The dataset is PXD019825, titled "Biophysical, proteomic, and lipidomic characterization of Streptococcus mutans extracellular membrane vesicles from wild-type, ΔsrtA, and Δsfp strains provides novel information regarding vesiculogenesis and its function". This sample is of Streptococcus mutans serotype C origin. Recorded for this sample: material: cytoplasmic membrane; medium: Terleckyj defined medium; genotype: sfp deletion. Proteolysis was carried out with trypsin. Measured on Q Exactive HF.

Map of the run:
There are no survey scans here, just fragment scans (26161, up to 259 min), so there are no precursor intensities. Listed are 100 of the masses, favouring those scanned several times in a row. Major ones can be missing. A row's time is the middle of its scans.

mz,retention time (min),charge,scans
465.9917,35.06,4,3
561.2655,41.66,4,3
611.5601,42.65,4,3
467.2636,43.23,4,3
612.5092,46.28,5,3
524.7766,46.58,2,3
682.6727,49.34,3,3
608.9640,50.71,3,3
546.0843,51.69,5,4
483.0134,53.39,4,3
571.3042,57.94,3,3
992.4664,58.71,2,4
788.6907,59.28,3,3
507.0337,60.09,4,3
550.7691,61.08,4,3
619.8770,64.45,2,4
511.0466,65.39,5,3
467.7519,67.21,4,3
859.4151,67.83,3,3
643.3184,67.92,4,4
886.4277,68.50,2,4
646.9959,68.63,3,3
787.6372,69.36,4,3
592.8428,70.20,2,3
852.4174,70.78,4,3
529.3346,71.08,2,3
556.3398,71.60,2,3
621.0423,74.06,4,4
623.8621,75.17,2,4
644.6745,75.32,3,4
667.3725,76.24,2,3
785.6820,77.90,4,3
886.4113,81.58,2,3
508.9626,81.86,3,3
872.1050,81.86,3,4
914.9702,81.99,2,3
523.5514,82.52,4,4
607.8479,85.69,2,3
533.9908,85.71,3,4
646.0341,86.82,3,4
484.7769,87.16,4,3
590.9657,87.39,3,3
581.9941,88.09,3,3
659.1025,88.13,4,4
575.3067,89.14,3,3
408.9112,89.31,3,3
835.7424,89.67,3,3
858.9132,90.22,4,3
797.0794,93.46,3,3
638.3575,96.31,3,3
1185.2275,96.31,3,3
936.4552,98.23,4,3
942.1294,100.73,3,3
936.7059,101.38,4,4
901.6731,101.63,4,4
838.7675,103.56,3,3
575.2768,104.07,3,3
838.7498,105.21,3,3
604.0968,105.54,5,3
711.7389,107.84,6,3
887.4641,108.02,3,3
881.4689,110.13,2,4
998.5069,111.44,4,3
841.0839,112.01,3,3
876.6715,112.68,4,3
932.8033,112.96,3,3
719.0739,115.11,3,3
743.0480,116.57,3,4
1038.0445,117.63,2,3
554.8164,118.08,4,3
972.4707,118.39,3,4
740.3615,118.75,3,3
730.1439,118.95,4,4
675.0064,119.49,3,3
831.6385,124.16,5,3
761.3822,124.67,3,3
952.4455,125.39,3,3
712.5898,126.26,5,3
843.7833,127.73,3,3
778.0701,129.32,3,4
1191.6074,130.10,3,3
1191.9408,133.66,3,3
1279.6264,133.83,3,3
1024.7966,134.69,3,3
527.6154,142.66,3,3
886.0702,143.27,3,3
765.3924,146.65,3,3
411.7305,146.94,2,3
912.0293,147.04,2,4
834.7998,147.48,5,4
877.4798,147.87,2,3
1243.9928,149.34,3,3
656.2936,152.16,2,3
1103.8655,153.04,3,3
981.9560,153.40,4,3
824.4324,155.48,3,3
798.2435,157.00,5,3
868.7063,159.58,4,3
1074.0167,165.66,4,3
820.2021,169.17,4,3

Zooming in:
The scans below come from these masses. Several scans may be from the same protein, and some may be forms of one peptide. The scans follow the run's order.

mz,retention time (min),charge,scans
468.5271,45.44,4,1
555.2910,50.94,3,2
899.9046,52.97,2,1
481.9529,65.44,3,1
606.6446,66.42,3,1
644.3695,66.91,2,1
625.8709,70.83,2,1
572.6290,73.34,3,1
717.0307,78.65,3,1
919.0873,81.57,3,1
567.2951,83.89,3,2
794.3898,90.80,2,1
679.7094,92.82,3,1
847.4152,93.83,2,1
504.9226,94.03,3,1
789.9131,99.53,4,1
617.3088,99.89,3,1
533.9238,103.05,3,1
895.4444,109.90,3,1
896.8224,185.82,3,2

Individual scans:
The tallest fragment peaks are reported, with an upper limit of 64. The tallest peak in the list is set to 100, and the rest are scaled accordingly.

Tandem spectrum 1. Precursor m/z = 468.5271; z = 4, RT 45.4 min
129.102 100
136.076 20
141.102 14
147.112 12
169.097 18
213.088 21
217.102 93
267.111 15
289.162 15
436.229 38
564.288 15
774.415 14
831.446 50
Potential peptides:
1. LGKLTQSIAKPAVQFGGR (possible)
Fragment annotation:
m/z 289.162: y3
m/z 436.229: y4
m/z 564.288: y5
m/z 831.446: y8
m/z 141.102: b3-H2O 2+

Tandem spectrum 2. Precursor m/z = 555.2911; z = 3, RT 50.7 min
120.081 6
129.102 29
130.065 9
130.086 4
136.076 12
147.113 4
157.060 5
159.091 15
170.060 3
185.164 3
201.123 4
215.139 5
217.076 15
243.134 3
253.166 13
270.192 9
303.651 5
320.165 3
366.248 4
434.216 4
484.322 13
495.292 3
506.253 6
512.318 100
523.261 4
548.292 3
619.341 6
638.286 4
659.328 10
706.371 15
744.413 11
Potential peptides:
1. YRNPQLWSLASNSK (probable)
Fragment annotation:
m/z 147.113: y1
m/z 506.253: y5
m/z 619.341: y6
m/z 706.371: y7
m/z 434.216: b3
m/z 659.328: b5
m/z 523.261: b8 2+
m/z 129.102: y1-H2O
m/z 130.086: y1-NH3
m/z 136.076: immonium Y
m/z 159.091: immonium W

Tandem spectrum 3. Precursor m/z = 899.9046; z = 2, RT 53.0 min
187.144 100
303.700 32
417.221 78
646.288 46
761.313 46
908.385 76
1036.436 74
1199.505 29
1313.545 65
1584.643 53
Potential peptides:
1. TIN[Deamidated]GVNYQFDNDGNAR (probable)
Fragment annotation:
m/z 417.221: y4
m/z 646.288: y6
m/z 761.313: y7
m/z 908.385: y8
m/z 1036.436: y9
m/z 1199.505: y10
m/z 1313.545: y11
m/z 1584.643: y14
m/z 187.144: a2

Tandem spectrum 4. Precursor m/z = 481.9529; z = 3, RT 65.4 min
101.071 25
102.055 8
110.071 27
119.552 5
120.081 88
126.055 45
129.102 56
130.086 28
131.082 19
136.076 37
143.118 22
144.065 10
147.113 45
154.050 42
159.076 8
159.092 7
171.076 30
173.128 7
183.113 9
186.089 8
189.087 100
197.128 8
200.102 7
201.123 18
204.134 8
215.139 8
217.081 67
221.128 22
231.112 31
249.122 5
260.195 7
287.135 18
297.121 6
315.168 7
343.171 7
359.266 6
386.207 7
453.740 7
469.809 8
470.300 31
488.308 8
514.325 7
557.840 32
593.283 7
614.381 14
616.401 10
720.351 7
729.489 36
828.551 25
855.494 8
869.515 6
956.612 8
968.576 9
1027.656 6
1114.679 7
Potential peptides:
1. SEISAQVLKEVIK (confident)
Fragment annotation:
m/z 147.113: y1
m/z 260.195: y2
m/z 359.266: y3
m/z 488.308: y4
m/z 616.401: y5
m/z 729.489: y6
m/z 828.551: y7
m/z 956.612: y8
m/z 1027.656: y9
m/z 514.325: y9 2+
m/z 1114.679: y10
m/z 557.840: y10 2+
m/z 614.381: y11 2+
m/z 217.081: b2
m/z 129.102: y1-H2O
m/z 130.086: y1-NH3
m/z 470.300: y4-H2O
m/z 469.809: y8-H2O 2+
m/z 189.087: a2
m/z 131.082: int. SA-CO
m/z 159.076: int. SA
m/z 173.128: int. IS-CO
m/z 183.113: int. IS-H2O
m/z 200.102: int. AQ
m/z 201.123: int. IS
m/z 287.135: int. SAQ
m/z 101.071: immonium Q
m/z 102.055: immonium E

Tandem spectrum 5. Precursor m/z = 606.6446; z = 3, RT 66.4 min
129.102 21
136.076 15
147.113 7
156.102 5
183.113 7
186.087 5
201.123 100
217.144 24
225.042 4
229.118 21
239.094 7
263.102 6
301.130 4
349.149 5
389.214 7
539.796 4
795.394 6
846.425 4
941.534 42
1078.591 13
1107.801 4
Potential peptides:
1. DLANYYHPIQTLGNAK (probable)
Fragment annotation:
m/z 147.113: y1
m/z 389.214: y4
m/z 941.534: y9
m/z 1078.591: y10
m/z 539.796: y10 2+
m/z 795.394: y14 2+
m/z 229.118: b2
m/z 129.102: y1-H2O
m/z 201.123: a2
m/z 186.087: int. AN
m/z 301.130: int. YH
m/z 349.149: int. ANY
m/z 136.076: immonium Y

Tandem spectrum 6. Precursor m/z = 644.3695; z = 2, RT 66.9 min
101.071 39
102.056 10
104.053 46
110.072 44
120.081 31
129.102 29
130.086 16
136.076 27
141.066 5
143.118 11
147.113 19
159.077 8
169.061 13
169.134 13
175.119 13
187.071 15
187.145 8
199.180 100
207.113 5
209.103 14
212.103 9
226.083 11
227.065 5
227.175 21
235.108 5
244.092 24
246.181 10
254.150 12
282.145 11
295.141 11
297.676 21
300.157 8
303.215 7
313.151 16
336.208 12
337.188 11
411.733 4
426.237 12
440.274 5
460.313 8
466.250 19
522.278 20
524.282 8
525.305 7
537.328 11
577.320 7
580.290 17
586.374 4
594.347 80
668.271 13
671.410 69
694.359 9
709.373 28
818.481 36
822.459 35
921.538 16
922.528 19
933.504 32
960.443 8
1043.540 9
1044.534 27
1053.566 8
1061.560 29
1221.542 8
Potential peptides:
1. LIQDFPNTIVK (confident)
Fragment annotation:
m/z 147.113: y1
m/z 246.181: y2
m/z 460.313: y4
m/z 671.410: y6
m/z 336.208: y6 2+
m/z 818.481: y7
m/z 933.504: y8
m/z 1061.560: y9
m/z 227.175: b2
m/z 129.102: y1-H2O
m/z 130.086: y1-NH3
m/z 1044.534: y9-NH3
m/z 522.278: y9-H2O 2+
m/z 199.180: a2
m/z 295.141: int. PNT-H2O
m/z 313.151: int. PNT
m/z 426.237: int. PNTI
m/z 525.305: int. PNTIV
m/z 101.071: immonium Q
m/z 120.081: immonium F
Likely co-fragmented peptide: EGLMTTIHAYTGDQMVLDGPHRK [z=4] - b2 187.071, b3 300.157, y2 303.215, y3 440.274, y4 537.328, y5 594.347, y6 709.373, y7 822.459

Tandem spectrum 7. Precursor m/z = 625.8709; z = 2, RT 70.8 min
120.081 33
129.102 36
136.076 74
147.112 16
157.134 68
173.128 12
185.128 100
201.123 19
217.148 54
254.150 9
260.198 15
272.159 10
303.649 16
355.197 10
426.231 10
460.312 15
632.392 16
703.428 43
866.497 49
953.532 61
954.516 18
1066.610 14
Potential peptides:
1. LALSYATATVLK (confident)
Fragment annotation:
m/z 147.112: y1
m/z 260.198: y2
m/z 460.312: y4
m/z 632.392: y6
m/z 703.428: y7
m/z 866.497: y8
m/z 953.532: y9
m/z 1066.610: y10
m/z 185.128: b2
m/z 129.102: y1-H2O
m/z 157.134: a2
m/z 173.128: int. LS-CO
m/z 201.123: int. LS
m/z 254.150: int. ALS-H2O
m/z 272.159: int. ALS
m/z 136.076: immonium Y

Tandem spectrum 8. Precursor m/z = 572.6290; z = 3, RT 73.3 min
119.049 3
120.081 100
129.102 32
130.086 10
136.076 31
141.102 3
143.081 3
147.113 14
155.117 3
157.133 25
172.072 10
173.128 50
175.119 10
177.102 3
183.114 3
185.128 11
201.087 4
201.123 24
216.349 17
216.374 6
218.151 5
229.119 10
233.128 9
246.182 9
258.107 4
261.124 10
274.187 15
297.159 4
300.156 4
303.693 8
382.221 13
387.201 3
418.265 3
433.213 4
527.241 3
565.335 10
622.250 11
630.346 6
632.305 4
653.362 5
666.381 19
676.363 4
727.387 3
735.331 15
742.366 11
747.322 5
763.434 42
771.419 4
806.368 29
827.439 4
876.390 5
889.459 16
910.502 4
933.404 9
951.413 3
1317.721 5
Potential peptides:
1. KSSM[Oxidation]GDLAFPTFSLAK (confident)
Fragment annotation:
m/z 147.113: y1
m/z 218.151: y2
m/z 418.265: y4
m/z 565.335: y5
m/z 666.381: y6
m/z 763.434: y7
m/z 382.221: y7 2+
m/z 910.502: y8
m/z 622.250: b6
m/z 735.331: b7
m/z 806.368: b8
m/z 129.102: y1-H2O
m/z 130.086: y1-NH3
m/z 201.123: y2-NH3
m/z 742.366: y14-NH3 2+
m/z 143.081: b3-H2O 2+
m/z 157.133: int. LA-CO
m/z 185.128: int. LA
m/z 229.119: int. DL
m/z 300.156: int. DLA
m/z 120.081: immonium F

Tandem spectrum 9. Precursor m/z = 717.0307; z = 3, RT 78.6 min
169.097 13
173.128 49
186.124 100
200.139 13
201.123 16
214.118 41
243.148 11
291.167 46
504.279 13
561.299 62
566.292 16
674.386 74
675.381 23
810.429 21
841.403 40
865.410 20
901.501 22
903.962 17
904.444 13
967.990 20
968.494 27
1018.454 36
Potential peptides:
1. NVNKMNTSEVMNIIGNVSGK (probable)
Fragment annotation:
m/z 291.167: y3
m/z 504.279: y5
m/z 561.299: y6
m/z 674.386: y7
m/z 901.501: y9
m/z 968.494: y18 2+
m/z 214.118: b2
m/z 1018.454: b9
m/z 186.124: a2

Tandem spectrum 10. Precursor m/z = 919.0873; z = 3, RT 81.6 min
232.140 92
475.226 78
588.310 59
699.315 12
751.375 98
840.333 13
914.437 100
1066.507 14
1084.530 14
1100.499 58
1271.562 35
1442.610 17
Potential peptides:
1. TPSHSINTFVNDGNGNWYYLGADGR (probable)
Fragment annotation:
m/z 232.140: y2
m/z 475.226: y5
m/z 588.310: y6
m/z 751.375: y7
m/z 914.437: y8

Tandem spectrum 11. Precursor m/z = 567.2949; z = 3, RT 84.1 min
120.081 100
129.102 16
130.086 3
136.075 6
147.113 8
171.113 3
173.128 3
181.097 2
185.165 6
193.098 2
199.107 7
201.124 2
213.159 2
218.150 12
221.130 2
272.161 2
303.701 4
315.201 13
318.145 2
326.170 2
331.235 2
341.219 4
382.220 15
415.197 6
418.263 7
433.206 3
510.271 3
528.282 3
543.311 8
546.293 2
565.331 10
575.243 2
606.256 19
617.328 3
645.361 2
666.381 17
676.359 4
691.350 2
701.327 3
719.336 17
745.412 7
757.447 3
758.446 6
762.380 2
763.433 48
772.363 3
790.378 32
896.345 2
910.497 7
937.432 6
Compared with scan 8, the neutral mass is about 16.00 Da lighter. The peaks in common include scan 8's y1, y2, y4, y5, y6, y7, y7 2+ and y8. Shifted by that mass: scan 8's b6 to 606.256, b7 to 719.336, b8 to 790.378.
Potential peptides:
1. KSSMGDLAFPTFSLAK (confident)
Fragment annotation:
m/z 147.113: y1
m/z 218.150: y2
m/z 331.235: y3
m/z 418.263: y4
m/z 565.331: y5
m/z 666.381: y6
m/z 763.433: y7
m/z 382.220: y7 2+
m/z 910.497: y8
m/z 606.256: b6
m/z 719.336: b7
m/z 790.378: b8
m/z 937.432: b9
m/z 129.102: y1-H2O
m/z 130.086: y1-NH3
m/z 201.124: y2-NH3
m/z 745.412: y7-H2O
m/z 199.107: b2-NH3
m/z 701.327: b7-H2O
m/z 772.363: b8-H2O
m/z 762.380: a8
m/z 272.161: int. SLA
m/z 433.206: int. PTFS
m/z 546.293: int. PTFSL
m/z 617.328: int. PTFSLA
m/z 120.081: immonium F

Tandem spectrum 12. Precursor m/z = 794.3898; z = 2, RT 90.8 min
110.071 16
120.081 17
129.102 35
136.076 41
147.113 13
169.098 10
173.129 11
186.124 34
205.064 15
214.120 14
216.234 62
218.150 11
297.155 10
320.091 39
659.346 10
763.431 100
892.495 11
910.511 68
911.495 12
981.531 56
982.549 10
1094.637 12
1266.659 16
Compared with scan 8, the neutral mass is about 128.10 Da lighter. Recurring here: that scan's y1, y2, y7 and y8.
Potential peptides:
1. SSM[Oxidation]GDLAFPTFSLAK (confident)
Fragment annotation:
m/z 147.113: y1
m/z 218.150: y2
m/z 763.431: y7
m/z 910.511: y8
m/z 981.531: y9
m/z 1094.637: y10
m/z 1266.659: y12
m/z 129.102: y1-H2O
m/z 892.495: y8-H2O
m/z 205.064: int. M[Oxidation]G
m/z 320.091: int. M[Oxidation]GD
m/z 120.081: immonium F

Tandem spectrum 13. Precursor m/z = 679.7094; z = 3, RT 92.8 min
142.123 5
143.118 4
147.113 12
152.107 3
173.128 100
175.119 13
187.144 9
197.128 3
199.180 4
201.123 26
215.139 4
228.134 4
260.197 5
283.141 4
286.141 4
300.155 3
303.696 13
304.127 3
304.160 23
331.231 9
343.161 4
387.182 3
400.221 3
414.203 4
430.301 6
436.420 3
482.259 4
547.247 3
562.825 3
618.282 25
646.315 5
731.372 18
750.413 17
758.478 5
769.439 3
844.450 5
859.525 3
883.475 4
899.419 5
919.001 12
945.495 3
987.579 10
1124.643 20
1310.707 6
Potential peptides:
1. SLADLNLWHQTGATVVALK (confident)
Fragment annotation:
m/z 147.113: y1
m/z 260.197: y2
m/z 331.231: y3
m/z 430.301: y4
m/z 758.478: y8
m/z 859.525: y9
m/z 987.579: y10
m/z 1124.643: y11
m/z 562.825: y11 2+
m/z 1310.707: y12
m/z 769.439: y14 2+
m/z 883.475: y16 2+
m/z 919.001: y17 2+
m/z 201.123: b2
m/z 387.182: b4
m/z 482.259: b5-H2O
m/z 173.128: a2
m/z 228.134: int. LN
m/z 300.155: int. LAD
m/z 343.161: int. DLN

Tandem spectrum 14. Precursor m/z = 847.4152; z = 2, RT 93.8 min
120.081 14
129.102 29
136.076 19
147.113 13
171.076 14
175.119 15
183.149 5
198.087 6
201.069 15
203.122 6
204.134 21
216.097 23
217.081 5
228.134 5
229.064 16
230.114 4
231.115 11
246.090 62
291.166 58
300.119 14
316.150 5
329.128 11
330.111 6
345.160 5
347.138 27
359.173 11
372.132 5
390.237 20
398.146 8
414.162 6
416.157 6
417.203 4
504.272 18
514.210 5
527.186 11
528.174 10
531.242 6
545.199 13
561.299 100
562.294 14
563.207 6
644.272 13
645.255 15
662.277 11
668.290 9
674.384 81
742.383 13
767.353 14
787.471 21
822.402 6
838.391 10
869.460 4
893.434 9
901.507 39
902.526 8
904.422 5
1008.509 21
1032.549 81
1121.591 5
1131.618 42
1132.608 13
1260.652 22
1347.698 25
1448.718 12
Relative to scan 9, the neutral mass is about 455.25 Da lighter. Recurring here: that scan's y3, y5, y6, y7 and y9. Shifted by that mass: scan 9's b9 to 563.207 (b5 here).
Potential peptides:
1. MNTSEVMNIIGNVSGK (confident)
Fragment annotation:
m/z 147.113: y1
m/z 204.134: y2
m/z 291.166: y3
m/z 390.237: y4
m/z 504.272: y5
m/z 561.299: y6
m/z 674.384: y7
m/z 787.471: y8
m/z 901.507: y9
m/z 1032.549: y10
m/z 1131.618: y11
m/z 1260.652: y12
m/z 1347.698: y13
m/z 1448.718: y14
m/z 246.090: b2
m/z 347.138: b3
m/z 563.207: b5
m/z 662.277: b6
m/z 129.102: y1-H2O
m/z 229.064: b2-NH3
m/z 329.128: b3-H2O
m/z 330.111: b3-NH3
m/z 416.157: b4-H2O
m/z 545.199: b5-H2O
m/z 644.272: b6-H2O
m/z 645.255: b6-NH3
m/z 198.087: int. NT-H2O
m/z 203.122: int. VM-CO
m/z 216.097: int. NT
m/z 217.081: int. SE
m/z 228.134: int. NI
m/z 231.115: int. VM
m/z 316.150: int. SEV
m/z 345.160: int. VMN
m/z 359.173: int. MNI

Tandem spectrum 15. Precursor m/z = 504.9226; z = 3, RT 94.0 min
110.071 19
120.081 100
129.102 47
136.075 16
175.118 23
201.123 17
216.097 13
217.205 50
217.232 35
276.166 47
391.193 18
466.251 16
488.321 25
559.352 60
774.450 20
Potential peptides:
1. MMDTFLSQASLIR (probable)
Fragment annotation:
m/z 175.118: y1
m/z 488.321: y4
m/z 559.352: y5
m/z 774.450: y7
m/z 201.123: int. LS
m/z 216.097: int. SQ
m/z 120.081: immonium F

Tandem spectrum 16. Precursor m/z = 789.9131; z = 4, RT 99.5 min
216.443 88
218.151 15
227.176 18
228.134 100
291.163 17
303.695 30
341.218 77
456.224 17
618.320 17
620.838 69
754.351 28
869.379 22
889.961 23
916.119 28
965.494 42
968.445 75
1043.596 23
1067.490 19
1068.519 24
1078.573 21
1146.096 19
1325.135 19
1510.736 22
Potential peptides:
1. NLIAPPNFITEEAHVKDSLVVDGC[Carbamidomethyl]FVSGK (probable)
Fragment annotation:
m/z 291.163: y3
m/z 754.351: y7
m/z 869.379: y8
m/z 968.445: y9
m/z 1510.736: y14
m/z 228.134: b2
m/z 341.218: b3
m/z 227.176: int. LI
m/z 456.224: int. PPNF

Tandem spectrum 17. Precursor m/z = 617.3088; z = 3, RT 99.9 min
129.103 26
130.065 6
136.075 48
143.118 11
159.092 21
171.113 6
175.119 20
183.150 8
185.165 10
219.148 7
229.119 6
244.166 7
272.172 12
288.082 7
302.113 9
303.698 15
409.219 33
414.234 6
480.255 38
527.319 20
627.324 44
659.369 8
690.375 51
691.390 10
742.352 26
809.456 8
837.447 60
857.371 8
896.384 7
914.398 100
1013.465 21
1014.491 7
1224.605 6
Potential peptides:
1. KGDILYFVGDDFAFSR (confident)
Fragment annotation:
m/z 175.119: y1
m/z 409.219: y3
m/z 480.255: y4
m/z 627.324: y5
m/z 742.352: y6
m/z 857.371: y7
m/z 914.398: y8
m/z 1013.465: y9
m/z 414.234: b4
m/z 527.319: b5
m/z 690.375: b6
m/z 837.447: b7
m/z 896.384: y8-H2O
m/z 809.456: a7
m/z 229.119: int. DI
m/z 288.082: int. GDD
m/z 136.075: immonium Y

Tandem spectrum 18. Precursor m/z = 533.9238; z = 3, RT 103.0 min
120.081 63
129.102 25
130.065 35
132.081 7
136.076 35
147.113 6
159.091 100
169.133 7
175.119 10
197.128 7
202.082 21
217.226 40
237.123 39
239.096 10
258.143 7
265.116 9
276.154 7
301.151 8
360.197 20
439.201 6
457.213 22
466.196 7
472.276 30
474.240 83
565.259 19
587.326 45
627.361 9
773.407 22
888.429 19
Potential peptides:
1. TYSNVFDWLNGQR (confident)
Fragment annotation:
m/z 175.119: y1
m/z 360.197: y3
m/z 474.240: y4
m/z 587.326: y5
m/z 773.407: y6
m/z 888.429: y7
m/z 265.116: b2
m/z 466.196: b4
m/z 565.259: b5
m/z 457.213: y4-NH3
m/z 237.123: a2
m/z 202.082: int. SN
m/z 301.151: int. SNV
m/z 120.081: immonium F
m/z 136.076: immonium Y
m/z 159.091: immonium W

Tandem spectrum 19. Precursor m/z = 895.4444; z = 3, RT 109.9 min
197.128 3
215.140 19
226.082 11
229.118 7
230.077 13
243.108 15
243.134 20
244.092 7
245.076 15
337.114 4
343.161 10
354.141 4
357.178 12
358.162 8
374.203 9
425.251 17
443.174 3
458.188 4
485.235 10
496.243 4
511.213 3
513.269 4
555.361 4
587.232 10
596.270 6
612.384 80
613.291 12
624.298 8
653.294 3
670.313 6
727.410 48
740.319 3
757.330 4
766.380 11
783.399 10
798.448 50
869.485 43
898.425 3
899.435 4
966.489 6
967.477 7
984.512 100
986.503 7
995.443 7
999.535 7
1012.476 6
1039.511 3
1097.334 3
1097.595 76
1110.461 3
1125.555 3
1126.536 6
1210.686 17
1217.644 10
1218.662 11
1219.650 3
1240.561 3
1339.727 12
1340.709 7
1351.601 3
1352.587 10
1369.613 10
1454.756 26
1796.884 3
Potential peptides: no peptide assigned

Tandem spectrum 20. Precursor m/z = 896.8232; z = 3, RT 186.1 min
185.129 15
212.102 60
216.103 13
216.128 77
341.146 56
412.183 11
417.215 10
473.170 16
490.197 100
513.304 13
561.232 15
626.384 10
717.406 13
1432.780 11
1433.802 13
Potential peptides:
1. LALSYATATVLKEALALLGVEAPNEM (possible)
Fragment annotation:
m/z 490.197: y4
m/z 561.232: y5
m/z 185.129: b2
m/z 1432.780: b14
m/z 473.170: y4-NH3
m/z 341.146: int. PNE
m/z 412.183: int. EAPN

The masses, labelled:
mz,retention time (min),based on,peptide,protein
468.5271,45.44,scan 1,LGKLTQSIAKPAVQFGGR (uncertain),"glgC, if the peptide is right"
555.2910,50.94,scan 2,YRNPQLWSLASNSK,Transmembrane protein (Q8DRZ1)
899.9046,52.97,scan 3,TIN[Deamidated]GVNYQFDNDGNAR,YSIRK-type signal peptide-containing protein (A0AAX1K4H8)
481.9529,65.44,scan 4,SEISAQVLKEVIK,argS
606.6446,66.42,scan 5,DLANYYHPIQTLGNAK,Transmembrane protein (Q8DRZ1)
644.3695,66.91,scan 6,LIQDFPNTIVK,a variant or close relative of argS
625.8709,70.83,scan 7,LALSYATATVLK,argS
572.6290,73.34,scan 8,KSSM[Oxidation]GDLAFPTFSLAK,argS
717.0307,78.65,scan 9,NVNKMNTSEVMNIIGNVSGK,prs1
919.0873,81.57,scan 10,TPSHSINTFVNDGNGNWYYLGADGR,YSIRK-type signal peptide-containing protein (A0AAX1K4H8)
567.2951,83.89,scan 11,KSSMGDLAFPTFSLAK,argS
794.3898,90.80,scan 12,SSM[Oxidation]GDLAFPTFSLAK,argS
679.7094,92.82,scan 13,SLADLNLWHQTGATVVALK,GntR family transcriptional regulator (A0AAX1K4J9)
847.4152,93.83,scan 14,MNTSEVMNIIGNVSGK,prs1
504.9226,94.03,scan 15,MMDTFLSQASLIR,GntR family transcriptional regulator (A0AAX1K4J9)
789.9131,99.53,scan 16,NLIAPPNFITEEAHVKDSLVVDGC[Carbamidomethyl]FVSGK,glgC
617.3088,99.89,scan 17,KGDILYFVGDDFAFSR,GntR family transcriptional regulator (A0AAX1K4J9)
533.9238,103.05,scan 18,TYSNVFDWLNGQR,YSIRK-type signal peptide-containing protein (A0AAX1K4H8)
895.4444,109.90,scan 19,no label,-
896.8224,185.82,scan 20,LALSYATATVLKEALALLGVEAPNEM (uncertain),"argS, if the peptide is right"

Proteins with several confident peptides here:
- Scans 2 and 5: 2 peptides of Transmembrane protein (SMU_2064c, Q8DRZ1). These scans cover residues 629-644 and 769-782 of its 932 residues.
- Scans 3, 10 and 18: 3 peptides of YSIRK-type signal peptide-containing protein (IGS65_004230, A0AAX1K4H8). These scans cover residues 144-168, 282-297 and 712-724 of its 726 residues.
- Scans 4, 6, 7, 8, 11 and 12: 5 peptides of Arginine--tRNA ligase (argS, Q8DRW2) or of its close relatives. Scan 20 may belong here too.
- Scans 9 and 14: 2 peptides of Ribose-phosphate pyrophosphokinase 1 (prs1, Q8DWM2). These scans cover residues 199-218 of its 322 residues.
- Scans 13, 15 and 17: 3 peptides of GntR family transcriptional regulator (IGS65_002930, A0AAX1K4J9). These scans cover residues 118-130, 152-170 and 187-202 of its 210 residues.